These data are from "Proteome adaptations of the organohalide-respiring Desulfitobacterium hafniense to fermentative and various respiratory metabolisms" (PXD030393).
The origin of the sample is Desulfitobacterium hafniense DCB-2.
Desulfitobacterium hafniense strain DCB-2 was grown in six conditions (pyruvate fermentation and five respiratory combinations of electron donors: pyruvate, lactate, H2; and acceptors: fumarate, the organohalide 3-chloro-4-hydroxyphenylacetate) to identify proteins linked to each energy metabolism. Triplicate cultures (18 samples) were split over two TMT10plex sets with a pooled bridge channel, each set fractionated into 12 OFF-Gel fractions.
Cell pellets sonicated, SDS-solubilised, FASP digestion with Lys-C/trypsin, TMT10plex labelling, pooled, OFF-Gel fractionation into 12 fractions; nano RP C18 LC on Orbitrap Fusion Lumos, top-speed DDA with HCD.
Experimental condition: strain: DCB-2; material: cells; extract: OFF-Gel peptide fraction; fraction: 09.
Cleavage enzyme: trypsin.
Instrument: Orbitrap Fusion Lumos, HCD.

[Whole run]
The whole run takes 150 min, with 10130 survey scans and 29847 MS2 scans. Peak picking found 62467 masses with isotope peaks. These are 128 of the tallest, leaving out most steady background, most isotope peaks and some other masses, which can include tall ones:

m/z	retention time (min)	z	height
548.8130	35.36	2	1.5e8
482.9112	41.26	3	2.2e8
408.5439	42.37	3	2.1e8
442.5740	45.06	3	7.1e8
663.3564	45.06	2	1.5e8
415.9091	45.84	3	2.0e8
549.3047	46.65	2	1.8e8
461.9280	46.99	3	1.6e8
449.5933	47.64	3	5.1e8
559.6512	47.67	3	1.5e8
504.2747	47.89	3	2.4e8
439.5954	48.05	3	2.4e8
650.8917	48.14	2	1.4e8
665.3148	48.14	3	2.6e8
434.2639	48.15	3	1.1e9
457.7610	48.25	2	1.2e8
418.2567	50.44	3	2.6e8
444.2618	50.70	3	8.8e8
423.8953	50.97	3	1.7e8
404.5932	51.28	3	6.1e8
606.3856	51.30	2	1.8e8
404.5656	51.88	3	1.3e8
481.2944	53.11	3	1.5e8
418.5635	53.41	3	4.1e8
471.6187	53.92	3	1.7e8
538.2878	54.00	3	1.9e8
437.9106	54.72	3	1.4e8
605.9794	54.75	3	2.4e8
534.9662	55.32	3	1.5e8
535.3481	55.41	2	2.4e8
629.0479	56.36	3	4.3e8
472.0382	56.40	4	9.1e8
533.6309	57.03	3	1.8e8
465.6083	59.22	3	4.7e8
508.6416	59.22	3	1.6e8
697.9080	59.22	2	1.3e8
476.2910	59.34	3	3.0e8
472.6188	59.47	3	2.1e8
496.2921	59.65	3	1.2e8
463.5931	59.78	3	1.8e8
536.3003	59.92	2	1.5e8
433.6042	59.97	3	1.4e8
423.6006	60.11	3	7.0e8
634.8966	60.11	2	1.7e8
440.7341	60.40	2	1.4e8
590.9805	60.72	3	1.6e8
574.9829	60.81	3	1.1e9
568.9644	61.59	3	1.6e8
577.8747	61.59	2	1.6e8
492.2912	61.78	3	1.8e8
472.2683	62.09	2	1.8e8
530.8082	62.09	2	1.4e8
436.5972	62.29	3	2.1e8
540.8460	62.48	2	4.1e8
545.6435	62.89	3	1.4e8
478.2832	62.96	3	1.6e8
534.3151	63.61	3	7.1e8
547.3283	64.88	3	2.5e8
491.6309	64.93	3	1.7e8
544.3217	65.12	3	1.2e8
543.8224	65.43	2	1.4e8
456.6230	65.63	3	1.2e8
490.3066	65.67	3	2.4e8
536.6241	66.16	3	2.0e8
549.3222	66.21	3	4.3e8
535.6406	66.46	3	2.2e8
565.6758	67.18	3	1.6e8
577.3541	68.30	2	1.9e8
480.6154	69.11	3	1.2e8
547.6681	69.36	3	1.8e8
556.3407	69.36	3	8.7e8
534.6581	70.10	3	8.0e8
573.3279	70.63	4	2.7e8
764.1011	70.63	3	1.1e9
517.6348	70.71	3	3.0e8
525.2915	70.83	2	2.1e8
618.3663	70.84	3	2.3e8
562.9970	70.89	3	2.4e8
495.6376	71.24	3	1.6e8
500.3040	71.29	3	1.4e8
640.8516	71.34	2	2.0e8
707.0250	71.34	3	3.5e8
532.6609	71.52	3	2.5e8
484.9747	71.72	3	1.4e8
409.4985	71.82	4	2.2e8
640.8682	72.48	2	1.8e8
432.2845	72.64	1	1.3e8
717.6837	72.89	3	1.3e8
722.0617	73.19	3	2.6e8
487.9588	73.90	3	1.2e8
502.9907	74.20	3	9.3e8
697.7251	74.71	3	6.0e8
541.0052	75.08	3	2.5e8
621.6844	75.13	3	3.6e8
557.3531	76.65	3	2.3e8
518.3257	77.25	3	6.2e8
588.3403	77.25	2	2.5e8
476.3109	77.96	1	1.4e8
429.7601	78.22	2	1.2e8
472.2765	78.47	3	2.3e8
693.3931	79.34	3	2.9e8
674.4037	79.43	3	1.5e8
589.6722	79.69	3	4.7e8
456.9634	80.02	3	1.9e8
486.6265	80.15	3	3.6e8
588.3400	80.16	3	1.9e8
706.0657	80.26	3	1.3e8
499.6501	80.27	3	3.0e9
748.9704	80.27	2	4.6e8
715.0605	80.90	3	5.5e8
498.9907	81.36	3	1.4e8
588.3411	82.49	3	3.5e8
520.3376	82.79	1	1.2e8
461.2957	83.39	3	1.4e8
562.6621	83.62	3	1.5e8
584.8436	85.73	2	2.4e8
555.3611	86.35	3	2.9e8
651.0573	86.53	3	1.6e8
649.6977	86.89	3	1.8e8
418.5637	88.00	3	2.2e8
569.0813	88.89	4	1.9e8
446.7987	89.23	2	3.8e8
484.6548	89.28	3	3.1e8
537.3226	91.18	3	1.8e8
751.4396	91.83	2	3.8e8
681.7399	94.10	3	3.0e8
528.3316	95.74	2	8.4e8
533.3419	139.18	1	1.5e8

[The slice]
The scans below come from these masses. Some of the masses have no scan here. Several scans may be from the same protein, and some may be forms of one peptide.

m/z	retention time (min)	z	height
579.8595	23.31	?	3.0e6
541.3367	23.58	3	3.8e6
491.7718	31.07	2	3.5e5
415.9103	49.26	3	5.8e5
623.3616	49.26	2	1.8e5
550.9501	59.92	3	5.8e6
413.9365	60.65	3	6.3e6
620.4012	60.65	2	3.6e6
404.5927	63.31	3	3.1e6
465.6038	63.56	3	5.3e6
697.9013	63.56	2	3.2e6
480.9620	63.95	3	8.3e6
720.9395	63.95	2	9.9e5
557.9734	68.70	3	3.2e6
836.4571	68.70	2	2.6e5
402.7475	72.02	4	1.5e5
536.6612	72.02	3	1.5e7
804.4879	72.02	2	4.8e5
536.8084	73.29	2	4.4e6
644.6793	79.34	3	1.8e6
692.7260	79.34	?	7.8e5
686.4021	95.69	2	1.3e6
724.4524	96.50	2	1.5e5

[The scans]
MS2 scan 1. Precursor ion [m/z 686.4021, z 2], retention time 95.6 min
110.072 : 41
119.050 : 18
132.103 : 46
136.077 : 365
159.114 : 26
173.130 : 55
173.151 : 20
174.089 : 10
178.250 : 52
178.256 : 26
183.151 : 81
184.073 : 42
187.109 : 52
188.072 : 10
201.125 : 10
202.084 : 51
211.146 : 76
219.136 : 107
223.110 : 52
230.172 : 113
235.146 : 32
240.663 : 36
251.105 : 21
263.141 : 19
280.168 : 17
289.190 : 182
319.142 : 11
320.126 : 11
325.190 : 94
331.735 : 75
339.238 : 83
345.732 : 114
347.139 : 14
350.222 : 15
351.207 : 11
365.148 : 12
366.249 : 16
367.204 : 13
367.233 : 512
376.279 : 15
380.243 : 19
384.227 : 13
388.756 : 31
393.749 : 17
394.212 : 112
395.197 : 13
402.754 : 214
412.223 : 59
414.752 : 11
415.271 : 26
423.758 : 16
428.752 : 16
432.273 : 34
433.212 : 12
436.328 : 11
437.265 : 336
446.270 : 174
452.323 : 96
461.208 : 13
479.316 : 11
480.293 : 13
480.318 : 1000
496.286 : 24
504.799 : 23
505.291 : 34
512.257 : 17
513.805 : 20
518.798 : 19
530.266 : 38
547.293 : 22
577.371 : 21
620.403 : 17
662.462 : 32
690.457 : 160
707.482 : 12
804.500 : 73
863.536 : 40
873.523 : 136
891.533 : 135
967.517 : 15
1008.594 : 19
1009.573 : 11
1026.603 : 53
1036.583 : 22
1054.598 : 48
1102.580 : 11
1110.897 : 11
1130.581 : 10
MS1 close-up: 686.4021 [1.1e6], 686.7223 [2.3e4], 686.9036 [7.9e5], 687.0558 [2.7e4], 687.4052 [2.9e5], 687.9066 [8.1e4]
Possible sequences:
1. (+229.16)-HIPLNSYVSL [very strong]
Protein: RNA polymerase, sigma-24 subunit, ECF subfamily (Dhaf_0402, B8G1U6)
Marked peaks: immonium H = 110.072; y1 = 132.103; immonium Y = 136.077; internal-VS-CO = 159.114; internal-NS-CO = 174.089; internal-IP-CO = 183.151; internal-NS-H2O = 184.073; internal-VS = 187.109; y2-H2O = 201.125; internal-NS = 202.084; internal-IP = 211.146; y2 = 219.136; internal-SY-CO = 223.110; tag ion = 230.172; internal-YV-CO = 235.146; internal-SY = 251.105; internal-YV = 263.141; internal-PLN = 325.190; a1 = 339.238; internal-NSY-H2O = 347.139; internal-NSY = 365.148; b1 = 367.233; b5-H2O(2+) = 393.749; b5(2+) = 402.754; internal-PLNS = 412.223; b6-H2O(2+) = 437.265; b6(2+) = 446.270; a2 = 452.323; b2 = 480.318; b7-H2O(2+) = 518.798; b3 = 577.371; a4 = 662.462; b4 = 690.457; b5 = 804.500; a6 = 863.536; b6-H2O = 873.523; b6 = 891.533; a7 = 1026.603; b7-H2O = 1036.583; b7 = 1054.598

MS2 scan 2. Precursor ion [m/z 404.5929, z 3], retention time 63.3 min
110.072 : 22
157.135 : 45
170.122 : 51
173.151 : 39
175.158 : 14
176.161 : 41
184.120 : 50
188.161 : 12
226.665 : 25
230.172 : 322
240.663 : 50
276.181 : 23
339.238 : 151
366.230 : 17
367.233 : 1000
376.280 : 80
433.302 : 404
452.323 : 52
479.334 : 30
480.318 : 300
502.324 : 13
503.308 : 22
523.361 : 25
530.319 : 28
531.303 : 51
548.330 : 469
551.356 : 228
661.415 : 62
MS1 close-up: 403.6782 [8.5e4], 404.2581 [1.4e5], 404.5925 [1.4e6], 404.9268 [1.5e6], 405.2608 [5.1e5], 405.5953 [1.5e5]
Possible sequences: none found

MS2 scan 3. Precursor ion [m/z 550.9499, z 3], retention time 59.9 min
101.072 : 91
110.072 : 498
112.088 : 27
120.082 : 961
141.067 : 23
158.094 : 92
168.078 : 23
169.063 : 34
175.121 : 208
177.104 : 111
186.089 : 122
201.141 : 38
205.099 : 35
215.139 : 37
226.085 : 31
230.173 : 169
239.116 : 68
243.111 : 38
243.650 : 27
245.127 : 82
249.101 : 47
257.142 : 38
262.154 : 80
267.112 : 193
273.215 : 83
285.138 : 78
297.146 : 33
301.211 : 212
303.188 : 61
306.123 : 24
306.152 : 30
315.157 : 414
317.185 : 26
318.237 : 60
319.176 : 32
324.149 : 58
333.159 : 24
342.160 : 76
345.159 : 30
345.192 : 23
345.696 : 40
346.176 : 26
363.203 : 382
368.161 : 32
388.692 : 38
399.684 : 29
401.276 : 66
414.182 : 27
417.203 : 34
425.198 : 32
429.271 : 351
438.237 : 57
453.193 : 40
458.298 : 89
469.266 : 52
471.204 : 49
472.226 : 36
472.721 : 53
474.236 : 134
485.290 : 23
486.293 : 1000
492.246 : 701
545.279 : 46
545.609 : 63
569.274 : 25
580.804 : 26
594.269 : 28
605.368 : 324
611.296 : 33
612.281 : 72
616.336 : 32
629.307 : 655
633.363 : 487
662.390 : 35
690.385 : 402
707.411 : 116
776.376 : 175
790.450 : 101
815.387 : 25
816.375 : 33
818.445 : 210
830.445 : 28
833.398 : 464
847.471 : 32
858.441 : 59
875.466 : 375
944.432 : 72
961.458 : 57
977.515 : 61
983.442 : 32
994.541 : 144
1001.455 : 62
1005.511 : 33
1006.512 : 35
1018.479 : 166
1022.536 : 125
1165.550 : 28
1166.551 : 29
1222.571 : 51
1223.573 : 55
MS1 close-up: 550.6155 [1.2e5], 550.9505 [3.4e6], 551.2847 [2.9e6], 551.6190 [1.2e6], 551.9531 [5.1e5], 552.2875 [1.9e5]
Possible sequences:
1. (+229.16)-AQGFGQGFHETSR [very strong]
Protein: Adenosylcobinamide-GDP ribazoletransferase (cobS, Q24VN7)
Marked peaks: immonium Q = 101.072; immonium H = 110.072; immonium R-NH3 = 112.088; immonium F = 120.082; y1-NH3 = 158.094; y1 = 175.121; internal-GF-CO = 177.104; internal-QG = 186.089; internal-GF = 205.099; tag ion = 230.173; internal-HE-CO = 239.116; internal-GQG = 243.111; y2-NH3 = 245.127; internal-HE-H2O = 249.101; internal-FH-CO = 257.142; y2 = 262.154; internal-HE = 267.112; a1 = 273.215; internal-FH = 285.138; b1 = 301.211; y5-H2O(2+) = 306.152; y5(2+) = 315.157; internal-QGF = 333.159; internal-GFH = 342.160; y3-H2O = 345.192; y3-NH3 = 346.176; y3 = 363.203; internal-HET = 368.161; y6(2+) = 388.692; a2 = 401.276; internal-FHE = 414.182; y7(2+) = 417.203; b2 = 429.271; a3 = 458.298; b3-NH3 = 469.266; internal-GFHE = 471.204; y8-H2O(2+) = 472.226; y8-NH3(2+) = 472.721; y4-H2O = 474.236; b3 = 486.293; y4 = 492.246; p-NH3(3+) = 545.279; p-NH3(3+) M+1 = 545.609; a4 = 605.368; y5-H2O = 611.296; y5-NH3 = 612.281; b4-NH3 = 616.336; y5 = 629.307; b4 = 633.363; a5 = 662.390; b5 = 690.385; y6 = 776.376; a6 = 790.450; y7-H2O = 815.387; y7-NH3 = 816.375; b6 = 818.445; y7 = 833.398; a7 = 847.471; b7-NH3 = 858.441; b7 = 875.466; y8-NH3 = 944.432; y8 = 961.458; a8 = 994.541; y9-NH3 = 1001.455; b8-NH3 = 1005.511; b8-NH3 M+1 = 1006.512; y9 = 1018.479; b8 = 1022.536; y10 = 1165.550; y10 M+1 = 1166.551; y11 = 1222.571; y11 M+1 = 1223.573

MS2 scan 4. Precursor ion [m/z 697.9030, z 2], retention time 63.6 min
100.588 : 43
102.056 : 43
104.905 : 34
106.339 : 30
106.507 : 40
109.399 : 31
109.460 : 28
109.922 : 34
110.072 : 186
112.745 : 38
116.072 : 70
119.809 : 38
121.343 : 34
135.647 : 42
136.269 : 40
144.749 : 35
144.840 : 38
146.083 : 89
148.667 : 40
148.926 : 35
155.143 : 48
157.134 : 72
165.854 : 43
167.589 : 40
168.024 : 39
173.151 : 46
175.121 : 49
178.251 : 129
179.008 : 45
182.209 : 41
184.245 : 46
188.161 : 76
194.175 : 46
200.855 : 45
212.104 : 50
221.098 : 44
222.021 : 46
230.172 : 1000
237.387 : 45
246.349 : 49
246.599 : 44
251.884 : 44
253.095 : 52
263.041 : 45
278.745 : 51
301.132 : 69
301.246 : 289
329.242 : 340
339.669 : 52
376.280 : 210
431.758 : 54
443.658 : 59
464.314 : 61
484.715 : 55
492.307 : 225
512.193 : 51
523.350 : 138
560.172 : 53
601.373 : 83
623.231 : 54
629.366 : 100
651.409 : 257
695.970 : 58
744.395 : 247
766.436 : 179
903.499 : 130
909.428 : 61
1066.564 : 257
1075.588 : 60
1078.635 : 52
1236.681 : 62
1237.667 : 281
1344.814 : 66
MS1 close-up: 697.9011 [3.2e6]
Possible sequences:
1. (+229.16)-VYHDQFK(+229.16) [very strong]
Protein: Periplasmic binding protein (Dhaf_0343, B8G1N7)
Marked peaks: immonium H = 110.072; tag ion = 230.172; a1 = 301.246; b1 = 329.242; y1 = 376.280; a2 = 464.314; b2 = 492.307; y2 = 523.350; a3 = 601.373; b3 = 629.366; y3 = 651.409; b4 = 744.395; y4 = 766.436; y5 = 903.499; y6 = 1066.564

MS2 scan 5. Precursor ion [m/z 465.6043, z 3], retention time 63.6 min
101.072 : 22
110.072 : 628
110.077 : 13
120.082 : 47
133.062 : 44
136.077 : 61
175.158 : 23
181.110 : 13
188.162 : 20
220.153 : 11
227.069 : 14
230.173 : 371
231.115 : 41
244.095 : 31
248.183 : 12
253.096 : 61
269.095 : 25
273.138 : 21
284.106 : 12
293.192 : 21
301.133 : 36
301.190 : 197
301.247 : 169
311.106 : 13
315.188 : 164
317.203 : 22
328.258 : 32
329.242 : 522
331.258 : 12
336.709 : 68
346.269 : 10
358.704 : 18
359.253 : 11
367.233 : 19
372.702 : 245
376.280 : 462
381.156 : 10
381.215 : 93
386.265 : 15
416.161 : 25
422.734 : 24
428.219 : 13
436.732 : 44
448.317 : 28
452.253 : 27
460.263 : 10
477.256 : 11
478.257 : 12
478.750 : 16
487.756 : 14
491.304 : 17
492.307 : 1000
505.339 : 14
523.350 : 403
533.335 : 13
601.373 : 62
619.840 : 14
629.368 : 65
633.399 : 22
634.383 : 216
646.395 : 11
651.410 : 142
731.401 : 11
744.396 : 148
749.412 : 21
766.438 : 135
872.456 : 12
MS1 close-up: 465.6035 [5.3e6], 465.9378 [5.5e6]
Same neutral mass as scan 4, in a different charge state and at about the same time. The peaks in common include scan 4's b1, b2, b3, b4, y1, y2, y3 and y4.
Possible sequences:
1. (+229.16)-VYHDQFK(+229.16) [very strong]
Protein: Periplasmic binding protein (Dhaf_0343, B8G1N7)
Marked peaks: immonium Q = 101.072; immonium H = 110.072; immonium F = 120.082; immonium Y = 136.077; tag ion = 230.173; internal-DQ = 244.095; internal-HD = 253.096; internal-YH-CO = 273.138; internal-YH = 301.133; a1 = 301.247; b3(2+) = 315.188; b1 = 329.242; y1-NH3 = 359.253; b4(2+) = 372.702; y1 = 376.280; internal-HDQ = 381.156; internal-YHD = 416.161; b5-NH3(2+) = 428.219; b5(2+) = 436.732; y5(2+) = 452.253; b2 = 492.307; y2-H2O = 505.339; y2 = 523.350; a3 = 601.373; b3 = 629.368; y3-H2O = 633.399; y3-NH3 = 634.383; y3 = 651.410; b4 = 744.396; y4-NH3 = 749.412; y4 = 766.438; b5 = 872.456

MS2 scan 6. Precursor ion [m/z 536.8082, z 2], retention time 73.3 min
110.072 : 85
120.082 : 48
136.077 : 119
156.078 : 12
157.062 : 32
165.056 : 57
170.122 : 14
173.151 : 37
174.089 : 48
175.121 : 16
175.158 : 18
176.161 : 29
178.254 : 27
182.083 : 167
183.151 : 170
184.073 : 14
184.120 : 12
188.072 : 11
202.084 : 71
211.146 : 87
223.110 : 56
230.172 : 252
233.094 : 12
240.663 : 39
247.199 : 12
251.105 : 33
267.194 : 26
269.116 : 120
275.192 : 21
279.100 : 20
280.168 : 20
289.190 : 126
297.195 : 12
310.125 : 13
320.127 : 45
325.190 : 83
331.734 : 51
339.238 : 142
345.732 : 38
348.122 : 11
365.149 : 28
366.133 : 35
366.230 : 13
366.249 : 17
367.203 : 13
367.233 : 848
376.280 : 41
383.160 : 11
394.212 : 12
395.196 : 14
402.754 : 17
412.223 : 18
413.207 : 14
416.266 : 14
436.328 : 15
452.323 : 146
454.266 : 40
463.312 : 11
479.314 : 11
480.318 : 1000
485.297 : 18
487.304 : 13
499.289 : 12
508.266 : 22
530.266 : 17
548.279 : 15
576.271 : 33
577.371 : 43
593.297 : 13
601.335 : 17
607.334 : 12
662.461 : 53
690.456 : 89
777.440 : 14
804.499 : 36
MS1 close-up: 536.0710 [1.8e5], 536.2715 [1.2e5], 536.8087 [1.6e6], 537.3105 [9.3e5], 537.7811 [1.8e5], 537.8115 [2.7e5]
Against scan 1, this peptide measures about 299.19 Da lighter. Recurring here: that scan's b1, b2, b3, b4, b5 and b5(2+).
Possible sequences:
1. (+229.16)-HIPLNSY [very strong]
Protein: RNA polymerase, sigma-24 subunit, ECF subfamily (Dhaf_0402, B8G1U6)
Marked peaks: immonium H = 110.072; immonium Y = 136.077; internal-NS-CO = 174.089; y1 = 182.083; internal-IP-CO = 183.151; internal-NS-H2O = 184.073; internal-NS = 202.084; internal-IP = 211.146; tag ion = 230.172; y2-H2O = 251.105; y2 = 269.116; internal-PLN = 325.190; a1 = 339.238; b4(2+) = 345.732; y3-H2O = 365.149; y3-NH3 = 366.133; b1 = 367.233; y3 = 383.160; b5(2+) = 402.754; internal-PLNS = 412.223; a2 = 452.323; b2 = 480.318; y5-NH3 = 576.271; b3 = 577.371; y5 = 593.297; a4 = 662.461; b4 = 690.456; b5 = 804.499

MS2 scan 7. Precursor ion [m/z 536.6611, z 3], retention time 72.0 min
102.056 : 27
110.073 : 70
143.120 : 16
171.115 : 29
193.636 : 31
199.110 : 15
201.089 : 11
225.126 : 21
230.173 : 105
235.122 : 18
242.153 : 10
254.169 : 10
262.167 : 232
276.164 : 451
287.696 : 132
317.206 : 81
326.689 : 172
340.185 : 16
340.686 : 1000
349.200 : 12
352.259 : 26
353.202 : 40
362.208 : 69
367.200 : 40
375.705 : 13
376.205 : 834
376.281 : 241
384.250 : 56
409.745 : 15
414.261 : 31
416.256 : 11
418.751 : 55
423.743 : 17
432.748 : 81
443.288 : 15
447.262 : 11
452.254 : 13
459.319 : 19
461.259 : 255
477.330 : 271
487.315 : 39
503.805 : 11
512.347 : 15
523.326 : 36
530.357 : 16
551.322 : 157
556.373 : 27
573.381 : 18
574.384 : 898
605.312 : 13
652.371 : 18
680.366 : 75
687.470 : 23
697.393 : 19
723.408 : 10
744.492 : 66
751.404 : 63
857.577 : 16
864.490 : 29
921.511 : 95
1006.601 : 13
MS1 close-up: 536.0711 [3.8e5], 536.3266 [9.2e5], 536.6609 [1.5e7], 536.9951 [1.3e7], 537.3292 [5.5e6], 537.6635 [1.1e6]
Possible sequences:
1. (+229.16)-SPHEALGIPTK(+229.16) [very strong]
Protein: Glutamate mutase epsilon subunit (glmE, Q24SG9)
Marked peaks: immonium E = 102.056; immonium H = 110.073; internal-LG-CO = 143.120; internal-LG = 171.115; internal-PT = 199.110; internal-EA = 201.089; tag ion = 230.173; internal-PH = 235.122; internal-ALG = 242.153; b3(2+) = 276.164; y3(2+) = 287.696; b1 = 317.206; b4(2+) = 340.686; b5-H2O(2+) = 367.200; b5(2+) = 376.205; y1 = 376.281; b2 = 414.261; b6-H2O(2+) = 423.743; b6(2+) = 432.748; b7-H2O(2+) = 452.254; y2-H2O = 459.319; b7(2+) = 461.259; y2 = 477.330; a3 = 523.326; b3 = 551.322; y3-H2O = 556.373; y3 = 574.384; internal-PHEALG = 605.312; a4 = 652.371; b4 = 680.366; y4 = 687.470; a5 = 723.408; y5 = 744.492; b5 = 751.404; y6 = 857.577; b6 = 864.490; b7 = 921.511

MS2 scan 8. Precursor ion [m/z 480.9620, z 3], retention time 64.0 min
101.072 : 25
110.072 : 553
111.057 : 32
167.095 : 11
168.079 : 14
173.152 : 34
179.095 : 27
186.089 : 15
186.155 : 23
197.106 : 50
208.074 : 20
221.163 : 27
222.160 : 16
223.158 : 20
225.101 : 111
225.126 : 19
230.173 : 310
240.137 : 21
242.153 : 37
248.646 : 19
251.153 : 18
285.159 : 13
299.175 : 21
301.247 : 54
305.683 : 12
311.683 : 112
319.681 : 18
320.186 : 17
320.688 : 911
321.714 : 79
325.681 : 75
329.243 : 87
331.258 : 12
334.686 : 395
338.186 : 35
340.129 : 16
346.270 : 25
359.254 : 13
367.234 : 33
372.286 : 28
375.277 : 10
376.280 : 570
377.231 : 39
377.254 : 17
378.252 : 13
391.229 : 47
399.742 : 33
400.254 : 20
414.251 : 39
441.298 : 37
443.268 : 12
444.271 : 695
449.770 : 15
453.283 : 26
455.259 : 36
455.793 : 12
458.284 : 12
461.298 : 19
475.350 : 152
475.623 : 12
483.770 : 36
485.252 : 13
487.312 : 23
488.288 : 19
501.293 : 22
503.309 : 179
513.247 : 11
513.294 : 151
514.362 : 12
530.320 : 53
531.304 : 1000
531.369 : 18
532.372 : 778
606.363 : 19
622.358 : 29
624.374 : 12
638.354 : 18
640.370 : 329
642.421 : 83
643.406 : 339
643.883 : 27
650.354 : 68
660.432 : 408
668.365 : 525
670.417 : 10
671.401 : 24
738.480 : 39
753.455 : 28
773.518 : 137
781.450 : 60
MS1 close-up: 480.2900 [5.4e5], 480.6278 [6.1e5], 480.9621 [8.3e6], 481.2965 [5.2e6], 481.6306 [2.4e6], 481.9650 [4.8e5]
Possible sequences:
1. (+229.16)-VDSHLQGVK(+229.16) [very strong]
Protein: DUF1540 domain-containing protein (Dhaf_3240, B8G1K6)
Marked peaks: immonium Q = 101.072; immonium H = 110.072; internal-QG = 186.089; internal-SH-CO = 197.106; internal-HL-CO = 223.158; internal-SH = 225.101; tag ion = 230.173; internal-LQ = 242.153; internal-HL = 251.153; internal-QGV = 285.159; internal-LQG = 299.175; a1 = 301.247; b4-H2O(2+) = 325.681; b1 = 329.243; b4(2+) = 334.686; internal-SHL = 338.186; internal-DSH = 340.129; y1-NH3 = 359.254; y1 = 376.280; b5(2+) = 391.229; b2 = 444.271; b6(2+) = 455.259; y6(2+) = 455.793; y2 = 475.350; b7(2+) = 483.770; a3 = 503.309; b3-H2O = 513.294; y3-H2O = 514.362; b3 = 531.304; y3 = 532.372; a4 = 640.370; y4-H2O = 642.421; y4-NH3 = 643.406; b4-H2O = 650.354; y4 = 660.432; b4 = 668.365; a5 = 753.455; y5 = 773.518; b5 = 781.450

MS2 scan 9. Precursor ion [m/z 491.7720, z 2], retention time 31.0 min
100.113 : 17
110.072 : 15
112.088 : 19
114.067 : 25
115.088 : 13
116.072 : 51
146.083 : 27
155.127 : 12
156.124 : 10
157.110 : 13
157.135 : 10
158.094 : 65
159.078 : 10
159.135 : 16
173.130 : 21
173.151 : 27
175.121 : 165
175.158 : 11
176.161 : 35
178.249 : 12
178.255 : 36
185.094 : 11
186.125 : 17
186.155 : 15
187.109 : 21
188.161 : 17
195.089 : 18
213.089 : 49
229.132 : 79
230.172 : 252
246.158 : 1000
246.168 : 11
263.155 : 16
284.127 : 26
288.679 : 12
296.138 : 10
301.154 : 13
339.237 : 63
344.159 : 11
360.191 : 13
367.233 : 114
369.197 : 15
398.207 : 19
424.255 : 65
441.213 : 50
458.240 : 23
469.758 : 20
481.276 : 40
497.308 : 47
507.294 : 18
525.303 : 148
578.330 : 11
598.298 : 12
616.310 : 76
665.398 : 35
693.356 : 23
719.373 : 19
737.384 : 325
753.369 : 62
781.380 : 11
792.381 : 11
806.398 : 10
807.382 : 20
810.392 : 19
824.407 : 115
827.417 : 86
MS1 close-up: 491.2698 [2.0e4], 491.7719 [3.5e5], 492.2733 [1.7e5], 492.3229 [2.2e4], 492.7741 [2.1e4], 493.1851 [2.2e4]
Possible sequences:
1. (+229.16)-HGTPDAR [strong]
Protein: Glutamate mutase epsilon subunit (glmE, Q24SG9)
Marked peaks: immonium H = 110.072; immonium R-NH3 = 112.088; y1-H2O = 157.110; y1-NH3 = 158.094; internal-GT = 159.078; y1 = 175.121; internal-PD-CO = 185.094; internal-PD = 213.089; y2-NH3 = 229.132; tag ion = 230.172; y2 = 246.158; internal-PDA = 284.127; a1 = 339.237; y3-NH3 = 344.159; b5-H2O(2+) = 360.191; b1 = 367.233; b5(2+) = 369.197; b2 = 424.255; y4-NH3 = 441.213; y4 = 458.240; a3 = 497.308; b3-H2O = 507.294; b3 = 525.303; y6-H2O = 598.298; y6 = 616.310; b5-H2O = 719.373; b5 = 737.384

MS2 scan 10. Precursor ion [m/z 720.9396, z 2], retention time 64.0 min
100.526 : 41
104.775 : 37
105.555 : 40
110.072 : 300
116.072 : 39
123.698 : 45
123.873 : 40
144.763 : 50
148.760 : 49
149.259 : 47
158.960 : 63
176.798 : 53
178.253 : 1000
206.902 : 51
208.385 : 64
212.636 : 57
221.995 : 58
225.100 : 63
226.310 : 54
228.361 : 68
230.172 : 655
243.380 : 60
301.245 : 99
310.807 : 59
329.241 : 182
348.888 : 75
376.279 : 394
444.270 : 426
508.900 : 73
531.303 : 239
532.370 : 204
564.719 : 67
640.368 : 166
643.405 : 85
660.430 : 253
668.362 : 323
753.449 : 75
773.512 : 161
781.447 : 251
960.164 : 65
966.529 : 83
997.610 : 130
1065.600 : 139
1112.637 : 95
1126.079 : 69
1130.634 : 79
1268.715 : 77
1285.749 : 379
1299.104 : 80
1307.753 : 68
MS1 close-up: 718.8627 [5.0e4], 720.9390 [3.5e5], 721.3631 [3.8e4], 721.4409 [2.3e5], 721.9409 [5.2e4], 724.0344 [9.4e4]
Same neutral mass as scan 8, at another charge and at about the same time. Recurring here: that scan's b2, b3, b4, b5, y1, y3, y4 and y5.
Possible sequences:
1. (+229.16)-VDSHLQGVK(+229.16) [very strong]
Protein: DUF1540 domain-containing protein (Dhaf_3240, B8G1K6)
Marked peaks: immonium H = 110.072; internal-SH = 225.100; tag ion = 230.172; a1 = 301.245; b1 = 329.241; y1 = 376.279; b2 = 444.270; b3 = 531.303; y3 = 532.370; a4 = 640.368; y4-NH3 = 643.405; y4 = 660.430; b4 = 668.362; a5 = 753.449; y5 = 773.512; b5 = 781.447; b7 = 966.529; y7 = 997.610; b8 = 1065.600; y8 = 1112.637

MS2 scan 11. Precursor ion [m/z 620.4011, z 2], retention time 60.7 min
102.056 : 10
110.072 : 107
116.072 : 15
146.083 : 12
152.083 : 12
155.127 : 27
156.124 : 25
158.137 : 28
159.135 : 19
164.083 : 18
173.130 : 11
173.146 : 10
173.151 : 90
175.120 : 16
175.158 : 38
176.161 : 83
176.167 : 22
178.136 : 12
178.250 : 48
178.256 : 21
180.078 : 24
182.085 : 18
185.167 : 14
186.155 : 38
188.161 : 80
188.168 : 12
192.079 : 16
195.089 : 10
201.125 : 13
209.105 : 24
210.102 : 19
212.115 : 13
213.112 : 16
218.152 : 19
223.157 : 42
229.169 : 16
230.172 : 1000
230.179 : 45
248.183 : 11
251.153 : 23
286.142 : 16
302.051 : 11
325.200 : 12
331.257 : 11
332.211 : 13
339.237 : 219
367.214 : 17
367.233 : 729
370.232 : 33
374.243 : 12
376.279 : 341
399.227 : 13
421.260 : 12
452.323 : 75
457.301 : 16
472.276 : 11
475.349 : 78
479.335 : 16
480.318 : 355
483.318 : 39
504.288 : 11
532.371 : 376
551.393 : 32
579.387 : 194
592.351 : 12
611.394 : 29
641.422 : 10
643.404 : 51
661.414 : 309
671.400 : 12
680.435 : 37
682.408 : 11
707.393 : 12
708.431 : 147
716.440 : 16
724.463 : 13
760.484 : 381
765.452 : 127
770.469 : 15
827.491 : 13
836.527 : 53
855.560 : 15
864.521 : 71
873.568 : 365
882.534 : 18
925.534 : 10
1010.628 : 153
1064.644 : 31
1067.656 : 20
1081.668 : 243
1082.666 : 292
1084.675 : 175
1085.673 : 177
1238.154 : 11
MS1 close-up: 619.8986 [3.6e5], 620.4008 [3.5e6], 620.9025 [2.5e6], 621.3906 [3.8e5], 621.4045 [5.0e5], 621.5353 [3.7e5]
Possible sequences:
1. (+229.16)-HIVEGVK(+229.16) [very strong]
Protein: histidine kinase (Dhaf_4049, B8FT43)
Marked peaks: immonium E = 102.056; immonium H = 110.072; tag ion = 230.172; internal-VEG = 286.142; a1 = 339.237; b1 = 367.233; y1 = 376.279; internal-IVEG = 399.227; a2 = 452.323; y2 = 475.349; b2 = 480.318; y3 = 532.371; a3 = 551.393; b3 = 579.387; p-H2O(2+) = 611.394; y4-H2O = 643.404; y4 = 661.414; a4 = 680.435; b4 = 708.431; y5 = 760.484; b5 = 765.452; a6 = 836.527; y6-H2O = 855.560; b6 = 864.521; y6 = 873.568

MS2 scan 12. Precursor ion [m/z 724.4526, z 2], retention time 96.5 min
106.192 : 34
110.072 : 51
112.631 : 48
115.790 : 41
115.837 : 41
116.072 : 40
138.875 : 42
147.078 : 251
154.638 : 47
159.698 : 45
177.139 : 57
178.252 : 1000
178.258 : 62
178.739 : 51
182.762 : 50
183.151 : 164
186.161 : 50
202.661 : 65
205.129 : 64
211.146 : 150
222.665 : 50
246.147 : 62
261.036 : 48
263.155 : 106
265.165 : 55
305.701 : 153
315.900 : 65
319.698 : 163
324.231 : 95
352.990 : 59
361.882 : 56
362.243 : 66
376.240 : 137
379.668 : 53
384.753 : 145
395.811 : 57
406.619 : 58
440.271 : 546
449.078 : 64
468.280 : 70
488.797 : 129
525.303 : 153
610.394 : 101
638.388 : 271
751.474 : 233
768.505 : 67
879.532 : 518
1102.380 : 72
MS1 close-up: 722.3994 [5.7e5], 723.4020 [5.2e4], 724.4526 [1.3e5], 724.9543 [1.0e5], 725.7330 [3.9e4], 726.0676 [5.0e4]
Possible sequences:
1. (+229.16)-THGLLQPILVQ [very strong]
Protein: ParB-like partition protein (Dhaf_4953, B8G0K9)
Marked peaks: immonium H = 110.072; y1 = 147.078; internal-PI-CO = 183.151; internal-PI = 211.146; y2 = 246.147; internal-PIL = 324.231; b5(2+) = 376.240; b6(2+) = 440.271; b2 = 468.280; b7(2+) = 488.797; b3 = 525.303; a4 = 610.394; b4 = 638.388; b5 = 751.474; b6 = 879.532

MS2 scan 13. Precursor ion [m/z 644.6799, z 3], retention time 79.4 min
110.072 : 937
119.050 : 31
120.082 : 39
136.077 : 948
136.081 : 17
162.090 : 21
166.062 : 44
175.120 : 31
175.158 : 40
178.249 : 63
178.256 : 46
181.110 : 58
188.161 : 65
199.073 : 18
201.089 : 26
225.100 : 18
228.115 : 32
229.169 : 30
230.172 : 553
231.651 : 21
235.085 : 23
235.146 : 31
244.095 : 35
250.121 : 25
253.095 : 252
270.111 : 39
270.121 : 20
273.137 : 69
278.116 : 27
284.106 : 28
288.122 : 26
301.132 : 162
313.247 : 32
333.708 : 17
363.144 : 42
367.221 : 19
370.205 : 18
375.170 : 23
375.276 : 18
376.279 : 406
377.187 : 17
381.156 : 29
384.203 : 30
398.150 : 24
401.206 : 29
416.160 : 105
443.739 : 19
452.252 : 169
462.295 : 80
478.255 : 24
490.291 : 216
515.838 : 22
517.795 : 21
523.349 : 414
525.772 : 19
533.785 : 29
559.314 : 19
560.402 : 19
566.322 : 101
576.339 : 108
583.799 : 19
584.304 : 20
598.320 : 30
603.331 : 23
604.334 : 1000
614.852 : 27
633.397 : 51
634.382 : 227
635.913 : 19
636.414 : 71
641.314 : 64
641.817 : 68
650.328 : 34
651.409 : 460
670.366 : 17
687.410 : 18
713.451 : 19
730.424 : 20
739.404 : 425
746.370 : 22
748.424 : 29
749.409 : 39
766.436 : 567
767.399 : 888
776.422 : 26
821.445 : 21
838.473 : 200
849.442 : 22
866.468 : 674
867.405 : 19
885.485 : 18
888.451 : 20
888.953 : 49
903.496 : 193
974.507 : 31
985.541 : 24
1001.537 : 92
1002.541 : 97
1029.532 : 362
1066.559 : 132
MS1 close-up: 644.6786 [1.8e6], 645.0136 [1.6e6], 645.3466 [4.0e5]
Compared with scan 4, this peptide measures about 537.23 Da heavier. Recurring here: scan 4's y1, y2, y3, y4, y5 and y6. Moved by the same mass: scan 4's b1 to 866.468 (b5 here), b2 to 1029.532 (b6 here).
Possible sequences:
1. (+229.16)-PYNYVYHDQFK(+229.16) [very strong]
Protein: Periplasmic binding protein (Dhaf_0343, B8G1N7)
Marked peaks: immonium H = 110.072; immonium F = 120.082; immonium Y = 136.077; internal-HD-CO = 225.100; tag ion = 230.172; internal-DQ = 244.095; internal-YN-CO = 250.121; internal-HD = 253.095; internal-YH-CO = 273.137; internal-YN = 278.116; internal-YH = 301.132; y1 = 376.279; internal-NYV = 377.187; internal-HDQ = 381.156; internal-YHD = 416.160; y5-NH3(2+) = 443.739; y5(2+) = 452.252; a2 = 462.295; b2 = 490.291; y2 = 523.349; y6(2+) = 533.785; a3 = 576.339; b7(2+) = 583.799; b7(2+) M+1 = 584.304; b3 = 604.334; y3-H2O = 633.397; y3-NH3 = 634.382; b8(2+) = 641.314; b8(2+) M+1 = 641.817; y3 = 651.409; a4 = 739.404; y4-H2O = 748.424; y4-NH3 = 749.409; y4 = 766.436; b4 = 767.399; a5 = 838.473; b5-NH3 = 849.442; b5 = 866.468; y5-H2O = 885.485; y5 = 903.496; a6 = 1001.537; a6 M+1 = 1002.541; b6 = 1029.532; y6 = 1066.559

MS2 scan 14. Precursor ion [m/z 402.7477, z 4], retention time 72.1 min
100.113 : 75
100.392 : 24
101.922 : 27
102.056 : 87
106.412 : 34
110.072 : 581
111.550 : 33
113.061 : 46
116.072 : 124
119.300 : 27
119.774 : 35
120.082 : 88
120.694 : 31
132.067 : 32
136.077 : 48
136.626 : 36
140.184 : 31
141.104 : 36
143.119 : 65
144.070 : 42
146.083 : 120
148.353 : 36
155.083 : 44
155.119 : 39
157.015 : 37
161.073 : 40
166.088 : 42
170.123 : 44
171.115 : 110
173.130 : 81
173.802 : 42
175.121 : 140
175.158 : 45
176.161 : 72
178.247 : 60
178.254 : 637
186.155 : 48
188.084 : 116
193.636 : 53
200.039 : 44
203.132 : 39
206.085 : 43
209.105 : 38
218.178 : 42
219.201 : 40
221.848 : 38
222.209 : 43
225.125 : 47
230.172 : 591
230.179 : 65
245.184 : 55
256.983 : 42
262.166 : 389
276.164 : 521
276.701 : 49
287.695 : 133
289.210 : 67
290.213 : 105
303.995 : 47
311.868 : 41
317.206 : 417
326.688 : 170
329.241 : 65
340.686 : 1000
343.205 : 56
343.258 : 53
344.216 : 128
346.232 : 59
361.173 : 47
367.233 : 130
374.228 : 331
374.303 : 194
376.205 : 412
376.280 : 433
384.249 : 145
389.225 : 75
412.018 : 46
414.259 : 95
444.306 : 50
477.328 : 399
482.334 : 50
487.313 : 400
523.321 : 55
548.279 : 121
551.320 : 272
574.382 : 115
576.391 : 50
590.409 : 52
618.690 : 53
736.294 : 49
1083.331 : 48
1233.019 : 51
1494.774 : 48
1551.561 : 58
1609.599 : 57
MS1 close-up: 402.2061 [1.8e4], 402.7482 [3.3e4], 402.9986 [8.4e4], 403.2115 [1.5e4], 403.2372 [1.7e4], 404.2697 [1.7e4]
Same neutral mass as scan 7, at another charge and at about the same time. Shared peaks include that scan's b3, b3(2+), b4(2+), b5(2+), y1, y2, y3 and y3(2+).
Possible sequences:
1. (+229.16)-SPHEALGIPTK(+229.16) [very strong]
Protein: Glutamate mutase epsilon subunit (glmE, Q24SG9)
Marked peaks: immonium E = 102.056; immonium H = 110.072; tag ion = 230.172; b3(2+) = 276.164; y3(2+) = 287.695; a1 = 289.210; b1 = 317.206; b4(2+) = 340.686; b5(2+) = 376.205; y1 = 376.280; b2 = 414.259; y2 = 477.328; a3 = 523.321; b3 = 551.320; y3 = 574.382

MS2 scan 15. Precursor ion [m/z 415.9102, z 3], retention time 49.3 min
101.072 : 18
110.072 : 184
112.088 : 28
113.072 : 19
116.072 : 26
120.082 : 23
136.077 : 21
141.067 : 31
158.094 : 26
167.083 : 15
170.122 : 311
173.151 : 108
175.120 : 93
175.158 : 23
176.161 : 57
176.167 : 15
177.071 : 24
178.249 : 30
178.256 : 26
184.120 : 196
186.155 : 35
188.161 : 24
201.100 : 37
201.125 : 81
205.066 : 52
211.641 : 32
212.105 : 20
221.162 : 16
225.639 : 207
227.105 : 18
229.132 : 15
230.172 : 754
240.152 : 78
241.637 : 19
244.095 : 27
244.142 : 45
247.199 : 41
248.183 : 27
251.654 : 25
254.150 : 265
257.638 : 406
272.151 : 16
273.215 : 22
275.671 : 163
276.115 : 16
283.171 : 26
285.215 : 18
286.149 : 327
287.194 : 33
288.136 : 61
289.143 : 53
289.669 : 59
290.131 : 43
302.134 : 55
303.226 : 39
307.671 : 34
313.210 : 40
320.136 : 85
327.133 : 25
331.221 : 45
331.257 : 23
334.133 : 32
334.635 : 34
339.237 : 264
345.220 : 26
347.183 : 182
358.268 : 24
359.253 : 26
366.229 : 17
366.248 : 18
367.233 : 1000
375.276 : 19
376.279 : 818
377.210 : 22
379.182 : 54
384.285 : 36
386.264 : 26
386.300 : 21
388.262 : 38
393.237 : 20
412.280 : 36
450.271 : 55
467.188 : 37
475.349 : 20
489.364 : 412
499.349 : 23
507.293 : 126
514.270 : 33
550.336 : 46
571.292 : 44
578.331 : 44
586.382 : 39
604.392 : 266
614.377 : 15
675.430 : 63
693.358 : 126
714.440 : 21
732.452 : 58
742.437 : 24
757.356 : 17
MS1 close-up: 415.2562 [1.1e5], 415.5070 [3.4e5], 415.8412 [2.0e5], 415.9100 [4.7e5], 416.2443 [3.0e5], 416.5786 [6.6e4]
Possible sequences:
1. (+229.16)-HM(+15.99)GADLK(+229.16) [very strong]
Protein: LPXTG-motif cell wall anchor domain protein (Dhaf_4303, B8FUN8)
Marked peaks: immonium H = 110.072; internal-M(+15.99)G-CO = 177.071; b1(2+) = 184.120; internal-M(+15.99)G = 205.066; tag ion = 230.172; internal-GAD = 244.095; b2(2+) = 257.638; b3(2+) = 286.149; a1 = 339.237; y1-H2O = 358.268; y1-NH3 = 359.253; b1 = 367.233; y1 = 376.279; b5(2+) = 379.182; b2-CH4SO = 450.271; y2 = 489.364; b3-CH4SO = 507.293; b2 = 514.270; b3 = 571.292; b4-CH4SO = 578.331; y3-H2O = 586.382; y3 = 604.392; y4 = 675.430; b5-CH4SO = 693.358; y5-H2O = 714.440; y5 = 732.452; b5 = 757.356

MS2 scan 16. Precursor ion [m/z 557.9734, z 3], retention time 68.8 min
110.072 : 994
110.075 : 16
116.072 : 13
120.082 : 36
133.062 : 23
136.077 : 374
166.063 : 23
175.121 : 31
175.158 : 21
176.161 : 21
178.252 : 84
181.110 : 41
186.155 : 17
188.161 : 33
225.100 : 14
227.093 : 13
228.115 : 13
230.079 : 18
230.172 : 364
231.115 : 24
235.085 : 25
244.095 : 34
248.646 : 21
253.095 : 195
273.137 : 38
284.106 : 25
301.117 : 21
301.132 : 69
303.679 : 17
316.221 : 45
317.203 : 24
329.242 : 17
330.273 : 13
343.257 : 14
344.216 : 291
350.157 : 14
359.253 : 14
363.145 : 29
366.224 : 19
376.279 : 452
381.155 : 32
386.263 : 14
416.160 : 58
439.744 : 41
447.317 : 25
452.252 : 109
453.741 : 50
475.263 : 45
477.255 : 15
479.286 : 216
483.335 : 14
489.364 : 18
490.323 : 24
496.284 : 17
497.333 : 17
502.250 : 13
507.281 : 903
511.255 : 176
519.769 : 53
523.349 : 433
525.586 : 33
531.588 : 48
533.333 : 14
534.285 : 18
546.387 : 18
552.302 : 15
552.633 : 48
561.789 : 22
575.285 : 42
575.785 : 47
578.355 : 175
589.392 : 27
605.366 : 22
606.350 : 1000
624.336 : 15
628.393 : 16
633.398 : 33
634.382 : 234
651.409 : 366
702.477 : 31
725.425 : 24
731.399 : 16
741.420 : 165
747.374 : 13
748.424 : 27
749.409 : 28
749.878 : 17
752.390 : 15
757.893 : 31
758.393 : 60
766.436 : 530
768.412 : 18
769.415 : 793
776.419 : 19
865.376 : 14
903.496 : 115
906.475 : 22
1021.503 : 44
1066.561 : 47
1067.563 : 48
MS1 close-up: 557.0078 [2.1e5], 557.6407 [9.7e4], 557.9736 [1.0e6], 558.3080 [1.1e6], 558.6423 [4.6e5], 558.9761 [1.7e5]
Compared with scan 13, the neutral mass is about 260.12 Da lighter. The peaks in common include scan 13's y1, y2, y3, y4, y5, y5(2+) and y6. Moved by the same mass, divided by the ion's charge: scan 13's b3 to 344.216 (b1 here), b4 to 507.281 (b2 here), b5 to 606.350 (b3 here), b6 to 769.415 (b4 here), b7(2+) to 453.741 (b5(2+) here).
Possible sequences:
1. (+229.16)-NYVYHDQFK(+229.16) [very strong]
Protein: Periplasmic binding protein (Dhaf_0343, B8G1N7)
Marked peaks: immonium H = 110.072; immonium F = 120.082; immonium Y = 136.077; internal-HD-CO = 225.100; tag ion = 230.172; internal-DQ = 244.095; internal-HD = 253.095; internal-YH-CO = 273.137; internal-YH = 301.132; a1 = 316.221; b1 = 344.216; y1-NH3 = 359.253; y1 = 376.279; internal-HDQ = 381.155; internal-YHD = 416.160; y5(2+) = 452.252; b5(2+) = 453.741; a2 = 479.286; b6-H2O(2+) = 502.250; b2 = 507.281; b6(2+) = 511.255; y2 = 523.349; p-NH3(3+) = 552.302; b7(2+) = 575.285; b7(2+) M+1 = 575.785; a3 = 578.355; b3 = 606.350; y3-H2O = 633.398; y3-NH3 = 634.382; y3 = 651.409; a4 = 741.420; y4-H2O = 748.424; y4-NH3 = 749.409; b4-NH3 = 752.390; y4 = 766.436; b4 = 769.415; y5 = 903.496; b5 = 906.475; b6 = 1021.503; y6 = 1066.561; y6 M+1 = 1067.563

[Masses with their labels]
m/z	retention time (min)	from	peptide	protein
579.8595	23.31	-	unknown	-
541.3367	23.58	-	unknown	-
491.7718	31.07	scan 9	(+229.16)-HGTPDAR	glmE
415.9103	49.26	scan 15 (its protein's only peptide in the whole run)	(+229.16)-HM(+15.99)GADLK(+229.16)	LPXTG-motif cell wall anchor domain protein (B8FUN8) (rests on one peptide)
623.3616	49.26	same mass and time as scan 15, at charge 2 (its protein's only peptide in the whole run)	(+229.16)-HM(+15.99)GADLK(+229.16)	LPXTG-motif cell wall anchor domain protein (B8FUN8) (rests on one peptide)
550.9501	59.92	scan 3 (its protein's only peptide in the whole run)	(+229.16)-AQGFGQGFHETSR	cobS (rests on one peptide)
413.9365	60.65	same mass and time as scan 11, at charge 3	(+229.16)-HIVEGVK(+229.16)	histidine kinase (B8FT43)
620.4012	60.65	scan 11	(+229.16)-HIVEGVK(+229.16)	histidine kinase (B8FT43)
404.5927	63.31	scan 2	unknown	-
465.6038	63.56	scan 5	(+229.16)-VYHDQFK(+229.16)	Periplasmic binding protein (B8G1N7)
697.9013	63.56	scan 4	(+229.16)-VYHDQFK(+229.16)	Periplasmic binding protein (B8G1N7)
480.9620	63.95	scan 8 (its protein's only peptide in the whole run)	(+229.16)-VDSHLQGVK(+229.16)	DUF1540 domain-containing protein (B8G1K6) (rests on one peptide)
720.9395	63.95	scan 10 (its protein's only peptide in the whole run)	(+229.16)-VDSHLQGVK(+229.16)	DUF1540 domain-containing protein (B8G1K6) (rests on one peptide)
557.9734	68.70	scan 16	(+229.16)-NYVYHDQFK(+229.16)	Periplasmic binding protein (B8G1N7)
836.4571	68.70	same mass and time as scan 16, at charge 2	(+229.16)-NYVYHDQFK(+229.16)	Periplasmic binding protein (B8G1N7)
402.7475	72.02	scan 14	(+229.16)-SPHEALGIPTK(+229.16)	glmE
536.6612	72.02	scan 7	(+229.16)-SPHEALGIPTK(+229.16)	glmE
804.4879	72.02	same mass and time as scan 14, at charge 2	(+229.16)-SPHEALGIPTK(+229.16)	glmE
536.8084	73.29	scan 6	(+229.16)-HIPLNSY	RNA polymerase, sigma-24 subunit, ECF subfamily (B8G1U6)
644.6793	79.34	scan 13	(+229.16)-PYNYVYHDQFK(+229.16)	Periplasmic binding protein (B8G1N7)
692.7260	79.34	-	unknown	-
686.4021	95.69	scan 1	(+229.16)-HIPLNSYVSL	RNA polymerase, sigma-24 subunit, ECF subfamily (B8G1U6)
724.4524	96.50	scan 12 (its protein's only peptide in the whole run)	(+229.16)-THGLLQPILVQ	ParB-like partition protein (B8G0K9) (rests on one peptide)

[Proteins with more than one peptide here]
- Scans 1 and 6: 2 peptides of RNA polymerase, sigma-24 subunit, ECF subfamily (Dhaf_0402, B8G1U6). These scans cover residues 111-120 of its 217 residues.
- Scans 4, 5, 13 and 16: 3 peptides of Periplasmic binding protein (Dhaf_0343, B8G1N7). These scans cover residues 96-106 of its 373 residues.
- Scans 7, 9 and 14: 2 peptides of Glutamate mutase epsilon subunit (glmE, Q24SG9). These scans cover residues 150-156 and 327-337 of its 484 residues.